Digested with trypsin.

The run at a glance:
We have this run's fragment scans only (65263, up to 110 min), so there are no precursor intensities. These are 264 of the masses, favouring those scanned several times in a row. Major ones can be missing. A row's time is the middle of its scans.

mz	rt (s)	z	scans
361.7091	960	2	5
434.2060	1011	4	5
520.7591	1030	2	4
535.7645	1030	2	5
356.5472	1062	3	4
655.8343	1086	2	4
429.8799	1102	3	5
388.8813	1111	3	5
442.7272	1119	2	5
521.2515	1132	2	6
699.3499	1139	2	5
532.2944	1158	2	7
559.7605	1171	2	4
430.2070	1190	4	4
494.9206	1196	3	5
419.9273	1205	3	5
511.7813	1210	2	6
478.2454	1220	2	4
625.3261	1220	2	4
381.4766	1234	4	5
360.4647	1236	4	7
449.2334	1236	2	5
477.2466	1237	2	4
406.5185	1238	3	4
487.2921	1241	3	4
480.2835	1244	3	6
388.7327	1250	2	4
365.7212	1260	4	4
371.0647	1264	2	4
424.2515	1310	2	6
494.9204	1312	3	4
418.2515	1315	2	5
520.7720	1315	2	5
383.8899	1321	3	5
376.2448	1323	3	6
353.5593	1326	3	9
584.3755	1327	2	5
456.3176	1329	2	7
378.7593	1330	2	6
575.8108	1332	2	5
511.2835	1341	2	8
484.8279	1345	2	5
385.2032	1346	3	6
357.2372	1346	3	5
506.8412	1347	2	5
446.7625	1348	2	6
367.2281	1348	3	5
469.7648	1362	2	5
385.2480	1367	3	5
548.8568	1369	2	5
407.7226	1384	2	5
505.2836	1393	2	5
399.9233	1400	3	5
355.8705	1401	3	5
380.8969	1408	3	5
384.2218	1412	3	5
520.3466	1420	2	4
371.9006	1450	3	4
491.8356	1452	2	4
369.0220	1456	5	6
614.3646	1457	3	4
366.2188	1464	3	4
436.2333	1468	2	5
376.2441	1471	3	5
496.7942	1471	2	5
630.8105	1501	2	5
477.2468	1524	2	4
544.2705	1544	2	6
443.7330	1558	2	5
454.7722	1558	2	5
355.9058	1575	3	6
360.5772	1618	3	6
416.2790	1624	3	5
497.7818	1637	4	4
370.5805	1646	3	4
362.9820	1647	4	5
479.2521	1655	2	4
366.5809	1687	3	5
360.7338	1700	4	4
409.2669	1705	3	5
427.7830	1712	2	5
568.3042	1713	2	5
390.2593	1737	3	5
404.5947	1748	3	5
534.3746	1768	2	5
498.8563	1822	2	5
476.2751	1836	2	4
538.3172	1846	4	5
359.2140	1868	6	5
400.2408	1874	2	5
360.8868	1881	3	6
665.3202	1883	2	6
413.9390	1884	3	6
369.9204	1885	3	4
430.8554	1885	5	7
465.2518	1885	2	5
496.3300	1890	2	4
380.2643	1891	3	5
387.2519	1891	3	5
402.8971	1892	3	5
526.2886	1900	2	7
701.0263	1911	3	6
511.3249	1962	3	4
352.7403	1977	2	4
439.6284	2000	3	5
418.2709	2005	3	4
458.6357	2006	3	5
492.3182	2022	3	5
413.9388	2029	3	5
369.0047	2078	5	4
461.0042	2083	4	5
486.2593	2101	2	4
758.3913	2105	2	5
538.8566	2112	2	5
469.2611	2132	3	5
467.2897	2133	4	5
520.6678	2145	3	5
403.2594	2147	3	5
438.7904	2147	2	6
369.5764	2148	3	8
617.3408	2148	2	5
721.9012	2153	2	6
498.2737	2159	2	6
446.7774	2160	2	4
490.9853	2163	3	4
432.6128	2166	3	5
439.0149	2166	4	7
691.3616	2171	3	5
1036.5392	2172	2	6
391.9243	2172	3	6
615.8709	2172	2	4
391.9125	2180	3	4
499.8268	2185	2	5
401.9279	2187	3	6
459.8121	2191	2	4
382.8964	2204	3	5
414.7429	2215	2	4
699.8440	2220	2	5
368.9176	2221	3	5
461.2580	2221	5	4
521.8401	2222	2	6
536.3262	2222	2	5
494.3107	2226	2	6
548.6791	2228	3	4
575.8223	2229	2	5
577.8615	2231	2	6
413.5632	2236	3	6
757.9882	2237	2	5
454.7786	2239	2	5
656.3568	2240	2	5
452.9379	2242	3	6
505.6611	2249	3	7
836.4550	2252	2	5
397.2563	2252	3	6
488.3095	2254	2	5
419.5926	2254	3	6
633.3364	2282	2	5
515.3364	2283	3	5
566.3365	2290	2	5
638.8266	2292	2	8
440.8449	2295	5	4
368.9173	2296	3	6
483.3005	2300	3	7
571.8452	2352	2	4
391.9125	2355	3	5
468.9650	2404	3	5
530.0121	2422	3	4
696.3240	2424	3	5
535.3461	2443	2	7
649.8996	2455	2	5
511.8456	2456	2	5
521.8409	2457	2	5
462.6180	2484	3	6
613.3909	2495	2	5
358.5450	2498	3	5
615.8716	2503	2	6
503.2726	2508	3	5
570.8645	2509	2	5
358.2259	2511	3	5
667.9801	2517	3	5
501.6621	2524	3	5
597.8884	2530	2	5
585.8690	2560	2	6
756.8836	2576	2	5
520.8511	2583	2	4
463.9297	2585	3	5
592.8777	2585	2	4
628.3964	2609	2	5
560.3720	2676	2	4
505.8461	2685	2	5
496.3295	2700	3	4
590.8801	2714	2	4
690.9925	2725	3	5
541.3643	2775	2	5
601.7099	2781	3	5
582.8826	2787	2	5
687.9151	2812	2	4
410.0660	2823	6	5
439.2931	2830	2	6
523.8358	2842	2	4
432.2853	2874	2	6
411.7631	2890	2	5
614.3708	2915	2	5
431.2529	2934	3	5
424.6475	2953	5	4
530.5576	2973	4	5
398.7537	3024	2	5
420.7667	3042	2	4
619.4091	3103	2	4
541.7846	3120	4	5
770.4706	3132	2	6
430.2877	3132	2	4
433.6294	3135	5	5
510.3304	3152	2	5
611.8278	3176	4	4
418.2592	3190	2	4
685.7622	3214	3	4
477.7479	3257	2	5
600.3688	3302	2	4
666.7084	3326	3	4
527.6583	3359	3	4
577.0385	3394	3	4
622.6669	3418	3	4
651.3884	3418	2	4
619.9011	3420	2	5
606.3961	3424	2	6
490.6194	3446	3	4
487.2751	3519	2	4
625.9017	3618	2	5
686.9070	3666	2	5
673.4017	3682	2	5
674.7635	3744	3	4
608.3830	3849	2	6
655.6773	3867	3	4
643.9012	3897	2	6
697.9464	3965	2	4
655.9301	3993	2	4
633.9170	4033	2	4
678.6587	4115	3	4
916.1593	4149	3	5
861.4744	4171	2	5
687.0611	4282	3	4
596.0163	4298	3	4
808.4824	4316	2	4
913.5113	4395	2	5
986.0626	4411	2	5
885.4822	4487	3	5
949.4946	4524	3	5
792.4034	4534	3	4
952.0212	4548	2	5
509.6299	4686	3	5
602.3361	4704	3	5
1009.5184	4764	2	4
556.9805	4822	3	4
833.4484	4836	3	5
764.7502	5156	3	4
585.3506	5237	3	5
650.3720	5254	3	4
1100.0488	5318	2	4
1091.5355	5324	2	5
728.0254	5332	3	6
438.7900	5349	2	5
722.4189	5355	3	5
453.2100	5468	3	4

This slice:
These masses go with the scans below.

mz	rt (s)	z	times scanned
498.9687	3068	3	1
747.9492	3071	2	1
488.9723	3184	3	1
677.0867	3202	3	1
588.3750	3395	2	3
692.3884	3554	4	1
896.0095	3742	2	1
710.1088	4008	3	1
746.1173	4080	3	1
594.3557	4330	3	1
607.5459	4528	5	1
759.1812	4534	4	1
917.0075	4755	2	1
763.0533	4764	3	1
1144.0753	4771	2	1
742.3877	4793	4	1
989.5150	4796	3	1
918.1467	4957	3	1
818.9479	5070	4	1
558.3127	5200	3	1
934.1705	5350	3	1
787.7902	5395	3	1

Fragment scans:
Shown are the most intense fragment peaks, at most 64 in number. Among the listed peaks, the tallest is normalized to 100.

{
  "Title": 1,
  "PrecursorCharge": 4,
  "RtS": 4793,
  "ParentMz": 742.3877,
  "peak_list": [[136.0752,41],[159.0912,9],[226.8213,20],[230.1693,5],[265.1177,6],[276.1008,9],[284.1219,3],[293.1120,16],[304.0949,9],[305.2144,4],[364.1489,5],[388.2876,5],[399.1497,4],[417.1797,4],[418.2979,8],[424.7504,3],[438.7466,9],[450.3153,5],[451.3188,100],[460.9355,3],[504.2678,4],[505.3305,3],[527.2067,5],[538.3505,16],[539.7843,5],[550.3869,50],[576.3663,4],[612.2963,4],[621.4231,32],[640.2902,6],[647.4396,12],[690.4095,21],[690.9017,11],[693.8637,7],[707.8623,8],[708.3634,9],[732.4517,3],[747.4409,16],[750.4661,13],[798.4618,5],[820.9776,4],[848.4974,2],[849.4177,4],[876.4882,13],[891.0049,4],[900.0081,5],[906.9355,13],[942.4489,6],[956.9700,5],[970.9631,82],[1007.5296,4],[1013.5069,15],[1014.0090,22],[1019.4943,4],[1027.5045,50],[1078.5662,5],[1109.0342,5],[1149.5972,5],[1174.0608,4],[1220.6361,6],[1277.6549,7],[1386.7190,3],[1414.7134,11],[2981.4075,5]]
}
Peak identities: 136.08 imm(Y), 159.09 imm(W), 265.12 YE-CO internal, 284.12 PGE internal, 293.11 YE internal, 305.21 cleaved tag, 364.15 YEA internal, 399.15 PGED internal, 418.30 b1, 451.32 y1, 505.33 b2, 527.21 PGEDAG internal, 550.39 y2, 576.37 b3, 621.42 y3, 690.41 b4, 707.86 b11(2+), 708.36 b11(2+)+i, 732.45 y4-H2O, 750.47 y4, 848.50 a5, 849.42 b14(2+), 876.49 b5, 906.94 b15(2+), 942.45 b16(2+), 970.96 b17(2+), 1007.53 b6, 1027.50 b18(2+), 1078.57 b7, 1109.03 b19(2+), 1149.60 b8, 1220.64 b9, 1277.65 b10, 1386.72 a11, 1414.71 b11
Best candidate: (tmtpro)-LSANWMAAAGHPGEDAGLYEAVK(tmtpro)
How sure: 99%
Alternatives: none

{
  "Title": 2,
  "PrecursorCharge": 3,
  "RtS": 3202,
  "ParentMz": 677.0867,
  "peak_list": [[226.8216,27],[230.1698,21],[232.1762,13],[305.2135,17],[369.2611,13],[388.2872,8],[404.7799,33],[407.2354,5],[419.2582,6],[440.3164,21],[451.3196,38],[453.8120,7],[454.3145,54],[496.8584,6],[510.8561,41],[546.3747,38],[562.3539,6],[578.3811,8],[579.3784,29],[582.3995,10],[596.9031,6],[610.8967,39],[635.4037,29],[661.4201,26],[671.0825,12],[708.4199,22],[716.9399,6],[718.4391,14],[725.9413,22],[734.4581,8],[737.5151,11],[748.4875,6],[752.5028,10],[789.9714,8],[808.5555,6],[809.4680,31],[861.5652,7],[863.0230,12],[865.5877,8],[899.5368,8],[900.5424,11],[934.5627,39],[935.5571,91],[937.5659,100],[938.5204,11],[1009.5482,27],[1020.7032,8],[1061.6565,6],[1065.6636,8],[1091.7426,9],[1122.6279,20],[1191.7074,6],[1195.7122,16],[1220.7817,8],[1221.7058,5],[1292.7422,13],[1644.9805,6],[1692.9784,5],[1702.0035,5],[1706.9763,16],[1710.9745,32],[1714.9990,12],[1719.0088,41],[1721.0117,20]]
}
Peak identities: 305.21 cleaved tag, 369.26 b1(2+), 404.78 b2(2+), 451.32 y1, 454.31 b3(2+), 510.86 b4(2+), 546.37 b5(2+), 562.35 y2-NH3, 579.38 y2, 610.90 b6(2+), 661.42 b7(2+), 671.08 precursor-H2O(3+), 708.42 y3, 716.94 b8-H2O(2+), 725.94 b8(2+), 737.52 b1, 789.97 b9(2+), 808.56 b2, 809.47 y4, 1009.55 y6, 1020.70 b4, 1091.74 b5, 1122.63 y7, 1220.78 b6, 1221.71 y8, 1292.74 y9
Best candidate: (tmtpro)-K(tmtpro)AVLAETEQK(tmtpro)
How sure: 99%
Alternatives: none

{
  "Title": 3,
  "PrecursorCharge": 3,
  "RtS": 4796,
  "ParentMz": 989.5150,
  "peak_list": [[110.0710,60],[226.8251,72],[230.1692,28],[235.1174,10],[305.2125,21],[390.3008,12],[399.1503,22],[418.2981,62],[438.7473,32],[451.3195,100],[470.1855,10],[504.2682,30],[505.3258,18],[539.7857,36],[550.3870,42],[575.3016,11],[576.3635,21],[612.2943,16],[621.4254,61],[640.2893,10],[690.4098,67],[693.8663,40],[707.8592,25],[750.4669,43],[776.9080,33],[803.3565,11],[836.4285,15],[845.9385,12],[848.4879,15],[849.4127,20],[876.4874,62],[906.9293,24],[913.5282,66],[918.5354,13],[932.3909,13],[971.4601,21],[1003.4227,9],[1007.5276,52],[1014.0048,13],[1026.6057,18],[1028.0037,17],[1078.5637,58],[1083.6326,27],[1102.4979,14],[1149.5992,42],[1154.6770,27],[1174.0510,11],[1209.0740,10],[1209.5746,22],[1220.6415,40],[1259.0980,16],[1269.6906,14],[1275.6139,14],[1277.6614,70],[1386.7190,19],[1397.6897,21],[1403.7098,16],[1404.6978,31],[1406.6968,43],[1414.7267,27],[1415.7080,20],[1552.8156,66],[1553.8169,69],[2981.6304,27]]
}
The same neutral mass as scan 1, in a different charge state and at about the same time. The peaks in common include that scan's b11, b11(2+), b14(2+), b15(2+), y1, y2, y3 and y4.
Peak identities: 110.07 imm(H), 235.12 HP internal, 305.21 cleaved tag, 390.30 a1, 399.15 PGED internal, 418.30 b1, 451.32 y1, 470.19 PGEDA internal, 505.33 b2, 550.39 y2, 576.36 b3, 621.43 y3, 690.41 b4, 707.86 b11(2+), 750.47 y4, 776.91 y12(2+), 836.43 y13-H2O(2+), 848.49 a5, 849.41 b14(2+), 876.49 b5, 906.93 b15(2+), 913.53 y5, 1007.53 b6, 1026.61 y6, 1078.56 b7, 1083.63 y7, 1149.60 b8, 1154.68 y8, 1209.07 b21(2+), 1209.57 b21(2+)+i, 1220.64 b9, 1269.69 y9, 1277.66 b10, 1386.72 a11, 1397.69 b11-NH3, 1414.73 b11, 1552.82 y12, 1553.82 y12+i
Best candidate: (tmtpro)-LSANWMAAAGHPGEDAGLYEAVK(tmtpro)
How sure: 99%
Alternatives: none

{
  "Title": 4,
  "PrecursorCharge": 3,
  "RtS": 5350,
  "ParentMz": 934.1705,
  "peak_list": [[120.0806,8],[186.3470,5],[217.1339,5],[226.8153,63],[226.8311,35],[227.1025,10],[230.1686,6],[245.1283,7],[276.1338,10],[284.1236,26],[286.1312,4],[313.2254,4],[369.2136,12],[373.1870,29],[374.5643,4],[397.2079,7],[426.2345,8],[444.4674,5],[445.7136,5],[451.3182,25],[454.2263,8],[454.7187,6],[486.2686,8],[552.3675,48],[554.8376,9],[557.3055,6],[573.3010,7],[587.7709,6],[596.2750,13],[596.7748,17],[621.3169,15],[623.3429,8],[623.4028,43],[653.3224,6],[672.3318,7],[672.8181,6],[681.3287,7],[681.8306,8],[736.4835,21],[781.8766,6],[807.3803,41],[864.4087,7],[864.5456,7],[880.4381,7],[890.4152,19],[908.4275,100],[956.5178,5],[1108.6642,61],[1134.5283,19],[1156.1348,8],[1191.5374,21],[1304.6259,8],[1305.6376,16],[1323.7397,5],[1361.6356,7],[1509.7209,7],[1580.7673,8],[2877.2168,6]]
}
Peak identities: 120.08 imm(F), 217.13 PF-CO internal, 227.10 PE internal, 245.13 PF internal, 276.13 FQ internal, 284.12 PEG internal, 373.19 PFQ internal, 397.21 PEGI internal, 451.32 y1, 454.23 PEGIG internal, 486.27 IPFQ internal, 552.37 y2, 554.84 y7(2+), 557.31 PFQLA internal, 621.32 b3, 623.40 y3, 736.48 y4, 807.38 b5, 864.55 y5, 890.42 b6-H2O, 908.43 b6, 1108.66 y7, 1134.53 b8, 1191.54 b9, 1304.63 b10, 1361.64 b11
Best candidate: (tmtpro)-SNDGETPEGIGFAIPFQLATK(tmtpro)
How sure: 99%
Alternatives: none

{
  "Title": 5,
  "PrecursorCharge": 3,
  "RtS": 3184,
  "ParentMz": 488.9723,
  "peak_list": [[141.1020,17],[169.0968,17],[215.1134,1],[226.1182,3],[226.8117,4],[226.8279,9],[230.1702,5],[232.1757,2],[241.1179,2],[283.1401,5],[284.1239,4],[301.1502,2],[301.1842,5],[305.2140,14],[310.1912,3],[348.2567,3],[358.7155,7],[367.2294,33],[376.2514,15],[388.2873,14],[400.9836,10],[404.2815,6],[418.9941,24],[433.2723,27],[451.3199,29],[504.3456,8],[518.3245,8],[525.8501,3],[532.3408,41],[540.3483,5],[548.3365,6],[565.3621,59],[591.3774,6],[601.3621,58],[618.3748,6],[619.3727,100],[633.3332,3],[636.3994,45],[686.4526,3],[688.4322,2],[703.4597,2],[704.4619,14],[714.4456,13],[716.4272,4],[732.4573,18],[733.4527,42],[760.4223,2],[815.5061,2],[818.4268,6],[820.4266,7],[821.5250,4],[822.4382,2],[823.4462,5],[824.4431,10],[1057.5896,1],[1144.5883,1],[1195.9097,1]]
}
Peak identities: 141.10 PA-CO internal, 169.10 PA internal, 283.14 PAN internal, 305.21 cleaved tag, 310.19 y3-NH3(2+), 348.26 a1, 358.72 y4-NH3(2+), 367.23 y4(2+), 376.25 b1, 433.27 b2, 451.32 y1, 504.35 a3, 532.34 b3, 548.34 y2-NH3, 565.36 y2, 591.38 a4, 601.36 b4-H2O, 619.37 b4, 636.40 y3, 704.46 a5, 714.45 b5-H2O, 716.43 y4-NH3, 732.46 b5, 733.45 y4
Best candidate: (tmtpro)-AGVSIPANK(tmtpro)
How sure: 99%
Alternatives: none

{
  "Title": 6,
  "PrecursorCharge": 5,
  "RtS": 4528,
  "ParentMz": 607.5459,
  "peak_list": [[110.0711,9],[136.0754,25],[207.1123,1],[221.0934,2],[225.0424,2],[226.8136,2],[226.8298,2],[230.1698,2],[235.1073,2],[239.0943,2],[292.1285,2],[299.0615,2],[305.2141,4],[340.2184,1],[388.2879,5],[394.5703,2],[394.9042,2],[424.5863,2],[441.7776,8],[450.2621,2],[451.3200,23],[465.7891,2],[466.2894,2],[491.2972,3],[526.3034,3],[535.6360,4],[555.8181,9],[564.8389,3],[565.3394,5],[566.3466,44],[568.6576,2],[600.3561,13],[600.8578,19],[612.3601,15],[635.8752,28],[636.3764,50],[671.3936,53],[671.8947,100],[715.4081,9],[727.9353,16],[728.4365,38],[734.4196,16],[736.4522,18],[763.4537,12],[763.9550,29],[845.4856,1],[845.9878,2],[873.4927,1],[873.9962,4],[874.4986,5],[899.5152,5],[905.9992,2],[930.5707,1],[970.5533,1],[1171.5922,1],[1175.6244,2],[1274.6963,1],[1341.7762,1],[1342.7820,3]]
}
Peak identities: 110.07 imm(H), 136.08 imm(Y), 305.21 cleaved tag, 441.78 y5(2+), 491.30 b3(2+), 535.64 b8(3+), 555.82 b4(2+), 568.66 b9(3+), 612.36 b5(2+), 715.41 y10(2+), 734.42 b7(2+), 906.00 y13(2+)
Best candidate: (tmtpro)-K(tmtpro)EDELPFHVVAYDFGAK(tmtpro)R
How sure: 90%
Alternatives: none
Probable second peptide in the scan: (tmtpro)-RIINEPTAAALAYGLDK(tmtpro) (4+, m/z 606.86): 451.32 y1, 566.35 y2, 736.45 y4, 899.52 y5, 930.57 b5, 970.55 y6, 1341.78 b10

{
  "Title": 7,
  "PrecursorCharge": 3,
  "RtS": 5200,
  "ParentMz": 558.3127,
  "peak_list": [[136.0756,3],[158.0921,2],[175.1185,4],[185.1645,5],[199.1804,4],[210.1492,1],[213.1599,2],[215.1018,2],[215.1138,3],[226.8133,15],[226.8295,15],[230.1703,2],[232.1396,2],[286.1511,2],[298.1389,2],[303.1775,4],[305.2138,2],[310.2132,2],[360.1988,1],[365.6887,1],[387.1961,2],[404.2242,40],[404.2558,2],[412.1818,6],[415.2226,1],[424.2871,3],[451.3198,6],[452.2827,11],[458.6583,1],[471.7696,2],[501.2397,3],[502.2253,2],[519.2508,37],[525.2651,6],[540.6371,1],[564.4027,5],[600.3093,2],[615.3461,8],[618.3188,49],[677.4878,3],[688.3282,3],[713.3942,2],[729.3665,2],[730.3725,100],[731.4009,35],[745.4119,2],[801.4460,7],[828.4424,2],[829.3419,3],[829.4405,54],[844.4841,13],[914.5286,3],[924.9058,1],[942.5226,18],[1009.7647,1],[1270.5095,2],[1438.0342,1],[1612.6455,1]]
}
Peak identities: 136.08 imm(Y), 158.09 y1-NH3, 175.12 y1, 185.16 VL-CO internal, 213.16 VL internal, 215.10 DV internal, 215.11 y2-NH3, 232.14 y2, 286.15 y3-NH3, 303.18 y3, 305.21 cleaved tag, 387.20 y4-NH3, 404.22 y4, 424.29 a1, 452.28 b1, 501.24 y5-H2O, 502.23 y5-NH3, 519.25 y5, 600.31 y6-H2O, 615.35 b2, 618.32 y6, 713.39 y7-H2O, 730.37 b3, 731.40 y7, 801.45 a4, 829.44 b4, 844.48 y8, 914.53 a5, 942.52 b5
Best candidate: (tmtpro)-FYDVLLVDTAGR
How sure: 99%
Alternatives: none

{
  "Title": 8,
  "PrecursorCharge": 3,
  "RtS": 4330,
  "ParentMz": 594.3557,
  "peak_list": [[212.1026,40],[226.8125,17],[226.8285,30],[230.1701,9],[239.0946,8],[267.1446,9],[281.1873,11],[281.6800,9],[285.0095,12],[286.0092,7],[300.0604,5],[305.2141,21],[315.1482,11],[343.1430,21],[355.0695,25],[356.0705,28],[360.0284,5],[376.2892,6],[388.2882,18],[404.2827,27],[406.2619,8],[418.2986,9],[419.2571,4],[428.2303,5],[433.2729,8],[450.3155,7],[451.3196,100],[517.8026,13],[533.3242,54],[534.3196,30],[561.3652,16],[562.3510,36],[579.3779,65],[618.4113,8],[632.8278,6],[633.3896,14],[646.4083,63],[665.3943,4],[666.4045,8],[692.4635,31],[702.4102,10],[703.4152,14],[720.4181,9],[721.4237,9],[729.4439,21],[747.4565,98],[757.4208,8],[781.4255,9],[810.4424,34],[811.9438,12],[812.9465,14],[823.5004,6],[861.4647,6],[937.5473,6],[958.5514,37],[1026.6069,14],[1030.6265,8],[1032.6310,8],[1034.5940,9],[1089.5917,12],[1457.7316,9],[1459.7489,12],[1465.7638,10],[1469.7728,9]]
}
Peak identities: 212.10 PGG internal, 281.68 y2-NH3(2+), 305.21 cleaved tag, 343.14 PGGM internal, 376.29 a1, 404.28 b1, 451.32 y1, 517.80 y7(2+), 533.32 b2, 561.37 y2-H2O, 562.35 y2-NH3, 579.38 y2, 618.41 a3, 646.41 b3, 692.46 y3, 729.44 b4-H2O, 747.46 b4, 823.50 y4, 937.55 y6, 958.55 b7, 1034.59 y7, 1089.59 b8
Best candidate: (tmtpro)-VEITPGGMLQK(tmtpro)
How sure: 99%
Alternatives: none

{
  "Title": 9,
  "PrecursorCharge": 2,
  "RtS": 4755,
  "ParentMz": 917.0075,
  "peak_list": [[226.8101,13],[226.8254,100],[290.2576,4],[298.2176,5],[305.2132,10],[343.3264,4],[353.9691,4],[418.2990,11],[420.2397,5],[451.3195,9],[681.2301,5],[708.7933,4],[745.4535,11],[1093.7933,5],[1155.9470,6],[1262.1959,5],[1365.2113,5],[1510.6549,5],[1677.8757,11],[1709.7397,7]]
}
Peak identities: no assignments
Best candidate: unassigned

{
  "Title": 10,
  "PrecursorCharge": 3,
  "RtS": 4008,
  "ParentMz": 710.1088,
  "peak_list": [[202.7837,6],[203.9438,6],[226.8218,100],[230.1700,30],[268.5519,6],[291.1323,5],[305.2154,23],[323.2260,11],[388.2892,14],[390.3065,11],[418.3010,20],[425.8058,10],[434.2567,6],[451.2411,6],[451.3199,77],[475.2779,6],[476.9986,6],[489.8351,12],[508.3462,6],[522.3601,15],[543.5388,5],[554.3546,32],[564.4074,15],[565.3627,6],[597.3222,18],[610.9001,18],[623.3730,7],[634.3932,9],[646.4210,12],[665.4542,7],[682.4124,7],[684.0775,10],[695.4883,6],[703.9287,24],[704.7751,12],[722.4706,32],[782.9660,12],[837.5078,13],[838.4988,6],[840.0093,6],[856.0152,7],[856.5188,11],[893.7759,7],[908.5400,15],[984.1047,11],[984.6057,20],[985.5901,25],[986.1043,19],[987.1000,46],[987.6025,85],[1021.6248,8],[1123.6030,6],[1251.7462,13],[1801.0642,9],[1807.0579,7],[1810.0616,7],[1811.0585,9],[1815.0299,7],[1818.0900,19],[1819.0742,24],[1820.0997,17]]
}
Peak identities: 305.22 cleaved tag, 390.31 a1, 418.30 b1, 425.81 b2(2+), 451.32 y1, 489.84 b3(2+), 554.35 b4(2+), 564.41 y2, 610.90 b5(2+), 646.42 b6(2+), 665.45 y3, 703.93 b7(2+), 722.47 y4, 782.97 b9(2+), 837.51 y5, 856.02 y10(2+), 856.52 y10(2+)+i, 908.54 y6, 1021.62 y7
Best candidate: (tmtpro)-LK(tmtpro)QELAN(deam)GTLK(tmtpro)
How sure: 99%
Alternatives: none

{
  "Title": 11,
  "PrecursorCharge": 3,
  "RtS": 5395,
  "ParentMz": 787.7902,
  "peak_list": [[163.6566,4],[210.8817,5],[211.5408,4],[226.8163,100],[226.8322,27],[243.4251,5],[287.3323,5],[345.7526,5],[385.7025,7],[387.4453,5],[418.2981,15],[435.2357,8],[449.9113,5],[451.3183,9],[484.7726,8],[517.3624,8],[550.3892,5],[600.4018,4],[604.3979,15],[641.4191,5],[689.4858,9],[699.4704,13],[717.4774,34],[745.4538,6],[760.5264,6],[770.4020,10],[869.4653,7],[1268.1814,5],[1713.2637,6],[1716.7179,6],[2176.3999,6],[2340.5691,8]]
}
Peak identities: 451.32 y1, 550.39 y2, 770.40 b4, 869.47 b5
Best candidate: (tmtpro)-SSQYVVEVPLLEYVK(tmtpro)
How sure: 90%
Alternatives: none

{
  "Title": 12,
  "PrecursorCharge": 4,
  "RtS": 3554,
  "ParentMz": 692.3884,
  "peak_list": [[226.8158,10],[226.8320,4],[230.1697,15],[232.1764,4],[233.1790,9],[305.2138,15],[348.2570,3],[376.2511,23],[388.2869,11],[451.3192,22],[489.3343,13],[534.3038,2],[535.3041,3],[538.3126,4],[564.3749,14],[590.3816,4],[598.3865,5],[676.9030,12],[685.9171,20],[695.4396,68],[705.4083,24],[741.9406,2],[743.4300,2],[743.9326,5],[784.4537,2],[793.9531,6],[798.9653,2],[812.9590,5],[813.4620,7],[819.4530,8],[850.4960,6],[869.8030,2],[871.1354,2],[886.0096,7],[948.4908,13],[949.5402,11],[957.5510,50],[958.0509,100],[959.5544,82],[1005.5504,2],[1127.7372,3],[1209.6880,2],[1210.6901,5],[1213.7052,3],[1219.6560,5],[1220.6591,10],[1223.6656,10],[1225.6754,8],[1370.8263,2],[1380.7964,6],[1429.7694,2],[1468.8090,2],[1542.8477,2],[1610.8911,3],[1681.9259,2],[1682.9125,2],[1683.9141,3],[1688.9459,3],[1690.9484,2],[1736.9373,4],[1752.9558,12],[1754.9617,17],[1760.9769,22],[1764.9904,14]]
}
Peak identities: 305.21 cleaved tag, 348.26 a1, 376.25 b1, 451.32 y1, 598.39 y2, 784.45 y4
Best candidate: (tmtpro)-ATSTSGDTLFQK(tmtpro)HEGFK(tmtpro)
How sure: 90%
Alternatives: none
Probable second peptide in the scan: (tmtpro)-ALTDNEK(tmtpro)PFK(tmtpro) (3+, m/z 692.42): 489.33 b2, 590.38 b3, 695.44 y3, 705.41 b4, 819.45 b5, 948.49 b6, 1127.74 y4, 1370.83 y6, 1380.80 b7

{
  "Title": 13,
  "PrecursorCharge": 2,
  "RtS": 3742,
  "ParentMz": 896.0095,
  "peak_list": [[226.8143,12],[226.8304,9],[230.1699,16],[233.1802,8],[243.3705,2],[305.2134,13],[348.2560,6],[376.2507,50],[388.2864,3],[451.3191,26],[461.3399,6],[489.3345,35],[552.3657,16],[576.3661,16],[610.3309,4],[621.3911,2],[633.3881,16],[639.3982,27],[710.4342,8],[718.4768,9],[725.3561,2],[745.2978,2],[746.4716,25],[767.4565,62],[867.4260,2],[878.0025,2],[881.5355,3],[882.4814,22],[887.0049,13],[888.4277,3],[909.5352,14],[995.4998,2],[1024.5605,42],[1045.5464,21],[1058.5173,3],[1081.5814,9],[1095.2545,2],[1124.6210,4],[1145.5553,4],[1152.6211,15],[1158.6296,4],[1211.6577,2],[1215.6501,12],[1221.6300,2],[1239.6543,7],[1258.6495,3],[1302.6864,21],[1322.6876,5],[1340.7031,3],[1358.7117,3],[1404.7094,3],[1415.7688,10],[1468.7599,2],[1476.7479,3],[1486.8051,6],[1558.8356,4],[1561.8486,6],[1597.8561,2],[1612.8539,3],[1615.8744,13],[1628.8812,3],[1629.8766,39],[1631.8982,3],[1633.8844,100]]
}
Peak identities: 305.21 cleaved tag, 348.26 a1, 376.25 b1, 451.32 y1, 461.34 a2, 489.33 b2, 552.37 y2, 576.37 b3, 621.39 y3-H2O, 633.39 b4, 639.40 y3, 710.43 y4, 718.48 a5, 746.47 b5, 767.46 y5, 881.54 a6, 882.48 y6, 887.00 precursor-H2O(2+), 909.54 b6, 1024.56 b7, 1045.55 y7, 1081.58 b8, 1124.62 a9, 1152.62 b9, 1158.63 y8, 1211.66 a10, 1215.65 y9, 1221.63 b10-H2O, 1239.65 b10, 1302.69 y10, 1322.69 b11-H2O, 1340.70 b11, 1415.77 y11
Best candidate: (tmtpro)-AISGLYDGASTK(tmtpro)
How sure: 99%
Alternatives: none

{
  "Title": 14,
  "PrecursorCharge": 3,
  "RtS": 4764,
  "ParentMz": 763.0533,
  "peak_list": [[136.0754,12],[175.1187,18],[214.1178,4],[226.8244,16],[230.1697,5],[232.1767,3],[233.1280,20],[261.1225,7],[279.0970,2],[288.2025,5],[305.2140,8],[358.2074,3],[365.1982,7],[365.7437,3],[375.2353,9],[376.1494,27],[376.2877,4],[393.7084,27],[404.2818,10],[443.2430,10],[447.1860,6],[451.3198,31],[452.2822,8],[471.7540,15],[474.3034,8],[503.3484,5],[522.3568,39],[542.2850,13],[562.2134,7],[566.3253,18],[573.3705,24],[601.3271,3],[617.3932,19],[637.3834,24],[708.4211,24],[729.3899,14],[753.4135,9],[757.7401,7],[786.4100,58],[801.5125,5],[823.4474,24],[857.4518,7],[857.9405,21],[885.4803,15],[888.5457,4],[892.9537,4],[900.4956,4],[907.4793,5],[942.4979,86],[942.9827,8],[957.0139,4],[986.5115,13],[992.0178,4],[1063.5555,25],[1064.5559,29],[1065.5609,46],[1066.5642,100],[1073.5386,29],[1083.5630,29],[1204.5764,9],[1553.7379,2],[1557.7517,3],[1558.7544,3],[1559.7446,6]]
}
Peak identities: 136.08 imm(Y), 214.12 GVG internal, 233.13 PY-CO internal, 261.12 PY internal, 279.10 YD internal, 305.21 cleaved tag, 376.15 PYD internal, 447.19 PYDA internal, 451.32 y1, 452.28 b1, 522.36 y2, 542.29 y7(2+), 562.21 PYDAD internal, 566.33 b2, 637.38 y3, 708.42 y4, 729.39 b3, 786.41 b4, 823.45 y5, 885.48 b5, 942.50 b6, 986.51 y6, 1065.56 y7-H2O, 1073.54 b7, 1083.56 y7, 1204.58 b8, 1558.75 y12, 1559.74 y12+i
Best candidate: (tmtpro)-FNYGVGMMPYDADAK(tmtpro)
How sure: 99%
Alternatives: none

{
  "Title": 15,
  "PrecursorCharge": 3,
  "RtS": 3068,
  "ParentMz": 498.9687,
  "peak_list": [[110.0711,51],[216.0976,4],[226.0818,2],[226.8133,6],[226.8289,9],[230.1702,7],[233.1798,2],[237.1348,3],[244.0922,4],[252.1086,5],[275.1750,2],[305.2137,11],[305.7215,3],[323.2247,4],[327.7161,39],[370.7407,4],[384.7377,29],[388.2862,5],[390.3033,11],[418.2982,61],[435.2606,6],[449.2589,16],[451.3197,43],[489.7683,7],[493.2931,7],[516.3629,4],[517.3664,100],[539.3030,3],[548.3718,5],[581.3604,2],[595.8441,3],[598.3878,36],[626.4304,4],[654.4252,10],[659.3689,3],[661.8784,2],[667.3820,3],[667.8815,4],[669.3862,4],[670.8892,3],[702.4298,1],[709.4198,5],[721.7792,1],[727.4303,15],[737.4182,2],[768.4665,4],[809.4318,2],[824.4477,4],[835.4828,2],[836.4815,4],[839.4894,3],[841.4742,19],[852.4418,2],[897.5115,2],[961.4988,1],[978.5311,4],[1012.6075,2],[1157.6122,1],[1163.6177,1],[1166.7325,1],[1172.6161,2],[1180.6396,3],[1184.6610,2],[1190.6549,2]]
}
Peak identities: 110.07 imm(H), 216.10 NE-CO internal, 226.08 NE-H2O internal, 237.13 VH internal, 244.09 NE internal, 252.11 HN internal, 305.21 cleaved tag, 327.72 b3(2+), 384.74 b4(2+), 390.30 a1, 418.30 b1, 449.26 b5(2+), 451.32 y1, 489.77 y5(2+), 493.29 precursor-NH3(3+), 517.37 b2, 539.30 y6(2+), 581.36 y2-NH3, 598.39 y2, 626.43 a3, 654.43 b3, 709.42 y3-H2O, 727.43 y3, 768.47 b4, 824.45 y4-NH3, 841.47 y4, 897.51 b5, 961.50 y5-NH3, 978.53 y5
Best candidate: (tmtpro)-IVHNEFK(tmtpro)
How sure: 99%
Alternatives: none

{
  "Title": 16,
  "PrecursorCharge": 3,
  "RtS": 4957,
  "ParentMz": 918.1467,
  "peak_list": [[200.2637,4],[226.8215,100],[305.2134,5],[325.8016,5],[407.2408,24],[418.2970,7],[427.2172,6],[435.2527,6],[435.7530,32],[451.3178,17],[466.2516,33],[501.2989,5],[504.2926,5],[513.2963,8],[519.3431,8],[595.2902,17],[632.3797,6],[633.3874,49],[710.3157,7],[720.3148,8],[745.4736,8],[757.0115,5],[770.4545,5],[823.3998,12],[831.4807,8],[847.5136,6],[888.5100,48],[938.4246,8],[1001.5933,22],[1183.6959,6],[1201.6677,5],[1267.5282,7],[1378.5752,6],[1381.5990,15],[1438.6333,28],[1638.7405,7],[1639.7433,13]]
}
Peak identities: no assignments
Best candidate: none found

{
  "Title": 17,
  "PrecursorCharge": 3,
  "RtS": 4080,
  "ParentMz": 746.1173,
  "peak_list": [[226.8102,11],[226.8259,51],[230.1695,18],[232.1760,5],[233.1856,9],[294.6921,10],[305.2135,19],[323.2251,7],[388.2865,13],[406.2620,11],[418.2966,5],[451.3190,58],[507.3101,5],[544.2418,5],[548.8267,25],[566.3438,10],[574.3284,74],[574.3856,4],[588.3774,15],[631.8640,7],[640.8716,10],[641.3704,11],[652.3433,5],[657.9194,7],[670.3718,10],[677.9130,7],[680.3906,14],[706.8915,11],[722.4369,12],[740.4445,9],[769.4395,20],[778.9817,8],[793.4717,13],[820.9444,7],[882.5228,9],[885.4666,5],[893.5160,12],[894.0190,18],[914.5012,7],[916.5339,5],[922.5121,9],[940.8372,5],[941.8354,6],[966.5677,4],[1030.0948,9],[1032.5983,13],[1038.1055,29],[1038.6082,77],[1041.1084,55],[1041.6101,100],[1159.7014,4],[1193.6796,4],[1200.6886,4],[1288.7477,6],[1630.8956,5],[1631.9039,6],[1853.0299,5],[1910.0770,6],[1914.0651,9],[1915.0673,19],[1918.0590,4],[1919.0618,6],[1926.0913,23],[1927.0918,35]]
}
Peak identities: 305.21 cleaved tag, 406.26 b1, 451.32 y1, 507.31 b2, 566.34 y2, 657.92 b6(2+), 670.37 b3, 677.91 y6(2+), 680.39 y3, 722.44 b7(2+), 740.44 precursor-NH3(3+), 769.44 b4, 778.98 b8(2+), 793.47 y4, 882.52 b5, 893.52 b10(2+), 894.02 b10(2+)+i, 922.51 y5
Best candidate: (tmtpro)-TTYVIK(tmtpro)ELNDK(tmtpro)
How sure: 99%
Alternatives: none

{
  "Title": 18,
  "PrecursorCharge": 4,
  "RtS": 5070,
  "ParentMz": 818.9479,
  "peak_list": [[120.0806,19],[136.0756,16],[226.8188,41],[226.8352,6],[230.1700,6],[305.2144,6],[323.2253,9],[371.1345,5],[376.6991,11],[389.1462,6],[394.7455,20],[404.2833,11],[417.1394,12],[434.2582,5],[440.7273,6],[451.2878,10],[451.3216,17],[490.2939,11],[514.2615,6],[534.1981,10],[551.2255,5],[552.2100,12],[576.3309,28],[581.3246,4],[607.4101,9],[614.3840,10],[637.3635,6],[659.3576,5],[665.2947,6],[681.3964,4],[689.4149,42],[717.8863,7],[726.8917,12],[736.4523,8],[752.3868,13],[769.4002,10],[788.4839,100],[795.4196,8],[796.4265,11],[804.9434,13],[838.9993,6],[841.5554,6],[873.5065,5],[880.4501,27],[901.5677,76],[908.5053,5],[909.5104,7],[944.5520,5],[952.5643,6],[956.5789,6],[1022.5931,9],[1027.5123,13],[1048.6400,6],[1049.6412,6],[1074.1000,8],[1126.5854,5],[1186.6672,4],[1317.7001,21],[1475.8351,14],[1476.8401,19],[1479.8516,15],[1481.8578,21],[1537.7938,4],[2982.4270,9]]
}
Peak identities: no assignments
Best candidate: none found

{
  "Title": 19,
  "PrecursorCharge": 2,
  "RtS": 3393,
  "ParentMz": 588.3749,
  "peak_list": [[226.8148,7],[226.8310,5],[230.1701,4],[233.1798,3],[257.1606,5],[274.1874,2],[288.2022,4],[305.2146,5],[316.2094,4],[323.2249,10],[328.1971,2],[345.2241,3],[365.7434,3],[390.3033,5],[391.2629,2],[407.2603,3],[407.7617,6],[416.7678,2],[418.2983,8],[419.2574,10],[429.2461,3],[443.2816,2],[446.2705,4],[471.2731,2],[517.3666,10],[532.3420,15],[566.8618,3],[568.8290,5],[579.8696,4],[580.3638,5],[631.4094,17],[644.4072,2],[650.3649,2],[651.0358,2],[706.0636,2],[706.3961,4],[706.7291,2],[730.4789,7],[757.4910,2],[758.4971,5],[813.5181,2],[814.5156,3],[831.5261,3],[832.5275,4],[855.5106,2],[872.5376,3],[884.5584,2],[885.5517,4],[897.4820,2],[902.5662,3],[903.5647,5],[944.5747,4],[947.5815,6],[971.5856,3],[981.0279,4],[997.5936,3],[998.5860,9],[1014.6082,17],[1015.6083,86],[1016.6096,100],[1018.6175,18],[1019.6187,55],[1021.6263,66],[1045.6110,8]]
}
Peak identities: 257.16 y2-NH3, 274.19 y2, 305.21 cleaved tag, 328.20 y3-NH3, 345.22 y3, 391.26 a1, 419.26 b1, 429.25 y4-NH3, 446.27 y4, 532.34 b2, 631.41 b3, 644.41 y6, 730.48 b4, 757.49 y7, 813.52 b5-H2O, 831.53 b5, 884.56 b6-H2O, 902.57 b6
Best candidate: (tmtpro)-NLVVTAVR
How sure: 99%
Alternatives: none

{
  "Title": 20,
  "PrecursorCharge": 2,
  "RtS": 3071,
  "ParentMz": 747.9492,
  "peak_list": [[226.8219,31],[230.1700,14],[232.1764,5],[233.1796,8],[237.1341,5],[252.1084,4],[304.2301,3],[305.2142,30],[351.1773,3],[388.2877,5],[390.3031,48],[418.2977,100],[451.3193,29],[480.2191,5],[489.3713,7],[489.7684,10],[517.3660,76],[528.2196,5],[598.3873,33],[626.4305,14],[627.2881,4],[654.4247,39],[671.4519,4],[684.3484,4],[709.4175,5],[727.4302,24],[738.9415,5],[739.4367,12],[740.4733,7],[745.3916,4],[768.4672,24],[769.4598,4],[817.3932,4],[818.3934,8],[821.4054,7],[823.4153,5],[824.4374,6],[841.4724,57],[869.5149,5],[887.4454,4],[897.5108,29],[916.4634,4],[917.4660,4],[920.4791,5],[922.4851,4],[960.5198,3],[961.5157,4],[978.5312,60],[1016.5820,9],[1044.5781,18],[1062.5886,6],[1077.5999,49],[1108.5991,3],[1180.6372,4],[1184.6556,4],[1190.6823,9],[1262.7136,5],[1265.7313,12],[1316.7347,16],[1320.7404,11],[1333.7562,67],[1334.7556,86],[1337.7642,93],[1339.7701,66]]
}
Same neutral mass as scan 15, at another charge and at about the same time. Recurring here: scan 15's b4, b5, y1, y2, y3, y4, y5 and y5(2+).
Peak identities: 237.13 VH internal, 252.11 HN internal, 305.21 cleaved tag, 351.18 VHN internal, 390.30 a1, 418.30 b1, 451.32 y1, 480.22 VHNE internal, 489.37 a2, 489.77 y5(2+), 517.37 b2, 528.22 HNEF internal, 598.39 y2, 626.43 a3, 654.42 b3, 709.42 y3-H2O, 727.43 y3, 738.94 precursor-H2O(2+), 739.44 precursor-NH3(2+), 740.47 a4, 768.47 b4, 841.47 y4, 869.51 a5, 897.51 b5, 960.52 y5-H2O, 978.53 y5, 1016.58 a6, 1044.58 b6, 1077.60 y6
Best candidate: (tmtpro)-IVHNEFK(tmtpro)
How sure: 99%
Alternatives: none

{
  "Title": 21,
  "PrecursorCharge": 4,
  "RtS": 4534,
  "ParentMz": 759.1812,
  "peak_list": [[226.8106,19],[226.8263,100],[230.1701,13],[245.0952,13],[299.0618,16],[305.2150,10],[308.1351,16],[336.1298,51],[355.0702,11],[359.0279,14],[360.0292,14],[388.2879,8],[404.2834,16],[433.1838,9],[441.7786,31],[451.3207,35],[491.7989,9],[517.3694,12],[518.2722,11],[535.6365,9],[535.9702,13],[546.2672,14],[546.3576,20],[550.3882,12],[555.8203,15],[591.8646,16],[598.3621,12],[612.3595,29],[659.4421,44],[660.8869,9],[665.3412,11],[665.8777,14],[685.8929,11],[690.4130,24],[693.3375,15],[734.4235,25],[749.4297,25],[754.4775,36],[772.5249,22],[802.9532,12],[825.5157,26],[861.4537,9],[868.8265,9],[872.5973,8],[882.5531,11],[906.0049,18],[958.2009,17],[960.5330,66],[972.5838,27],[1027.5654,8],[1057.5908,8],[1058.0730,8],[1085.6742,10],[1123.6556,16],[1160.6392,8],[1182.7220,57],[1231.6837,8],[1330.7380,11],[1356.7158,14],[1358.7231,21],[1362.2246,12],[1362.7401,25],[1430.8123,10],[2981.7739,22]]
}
The same neutral mass as scan 6, at another charge and at about the same time. Recurring here: that scan's b4(2+), b5(2+), b7(2+), b8(3+), y5(2+) and y13(2+).
Peak identities: 226.83 y3(3+), 305.22 cleaved tag, 441.78 y5(2+), 535.64 b8(3+), 535.97 b8(3+)+i, 555.82 b4(2+), 612.36 b5(2+), 660.89 b6(2+), 665.88 y9(2+), 734.42 b7(2+), 802.95 b8(2+), 882.55 y5, 906.00 y13(2+), 1160.64 y7, 1231.68 y8, 1330.74 y9
Best candidate: (tmtpro)-K(tmtpro)EDELPFHVVAYDFGAK(tmtpro)R
How sure: 99%
Alternatives: none

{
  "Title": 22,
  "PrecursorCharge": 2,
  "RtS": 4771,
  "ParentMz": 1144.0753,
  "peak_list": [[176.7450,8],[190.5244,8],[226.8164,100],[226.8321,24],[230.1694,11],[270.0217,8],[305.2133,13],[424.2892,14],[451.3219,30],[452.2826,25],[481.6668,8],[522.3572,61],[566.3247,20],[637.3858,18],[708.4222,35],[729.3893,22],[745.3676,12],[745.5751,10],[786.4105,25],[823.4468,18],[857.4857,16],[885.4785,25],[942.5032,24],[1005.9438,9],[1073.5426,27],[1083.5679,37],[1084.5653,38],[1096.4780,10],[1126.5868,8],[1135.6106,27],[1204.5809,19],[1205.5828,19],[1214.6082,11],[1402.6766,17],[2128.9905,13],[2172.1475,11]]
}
The same neutral mass as scan 14, in a different charge state and at about the same time. Shared peaks include that scan's b7, b8, y1, y2, y3, y4, y5 and y7.
Peak identities: 305.21 cleaved tag, 424.29 a1, 451.32 y1, 452.28 b1, 522.36 y2, 566.32 b2, 637.39 y3, 708.42 y4, 729.39 b3, 786.41 b4, 823.45 y5, 857.49 a5, 885.48 b5, 942.50 b6, 1073.54 b7, 1083.57 y7, 1084.57 y7+i, 1204.58 b8, 1205.58 b8+i, 1214.61 y8, 1402.68 y10
Best candidate: (tmtpro)-FNYGVGMMPYDADAK(tmtpro)
How sure: 99%
Alternatives: none

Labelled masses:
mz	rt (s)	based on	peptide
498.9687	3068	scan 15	(tmtpro)-IVHNEFK(tmtpro)
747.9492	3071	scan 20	(tmtpro)-IVHNEFK(tmtpro)
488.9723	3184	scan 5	(tmtpro)-AGVSIPANK(tmtpro)
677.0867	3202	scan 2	(tmtpro)-K(tmtpro)AVLAETEQK(tmtpro)
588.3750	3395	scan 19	(tmtpro)-NLVVTAVR
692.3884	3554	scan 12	(tmtpro)-ATSTSGDTLFQK(tmtpro)HEGFK(tmtpro)
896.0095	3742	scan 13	(tmtpro)-AISGLYDGASTK(tmtpro)
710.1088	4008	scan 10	(tmtpro)-LK(tmtpro)QELAN(deam)GTLK(tmtpro)
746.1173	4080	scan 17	(tmtpro)-TTYVIK(tmtpro)ELNDK(tmtpro)
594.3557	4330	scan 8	(tmtpro)-VEITPGGMLQK(tmtpro)
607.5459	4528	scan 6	(tmtpro)-K(tmtpro)EDELPFHVVAYDFGAK(tmtpro)R
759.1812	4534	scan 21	(tmtpro)-K(tmtpro)EDELPFHVVAYDFGAK(tmtpro)R
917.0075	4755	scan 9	unassigned
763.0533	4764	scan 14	(tmtpro)-FNYGVGMMPYDADAK(tmtpro)
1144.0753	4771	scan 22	(tmtpro)-FNYGVGMMPYDADAK(tmtpro)
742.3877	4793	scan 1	(tmtpro)-LSANWMAAAGHPGEDAGLYEAVK(tmtpro)
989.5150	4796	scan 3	(tmtpro)-LSANWMAAAGHPGEDAGLYEAVK(tmtpro)
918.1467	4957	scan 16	unassigned
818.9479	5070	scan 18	unassigned
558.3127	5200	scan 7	(tmtpro)-FYDVLLVDTAGR
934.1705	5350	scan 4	(tmtpro)-SNDGETPEGIGFAIPFQLATK(tmtpro)
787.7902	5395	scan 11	(tmtpro)-SSQYVVEVPLLEYVK(tmtpro)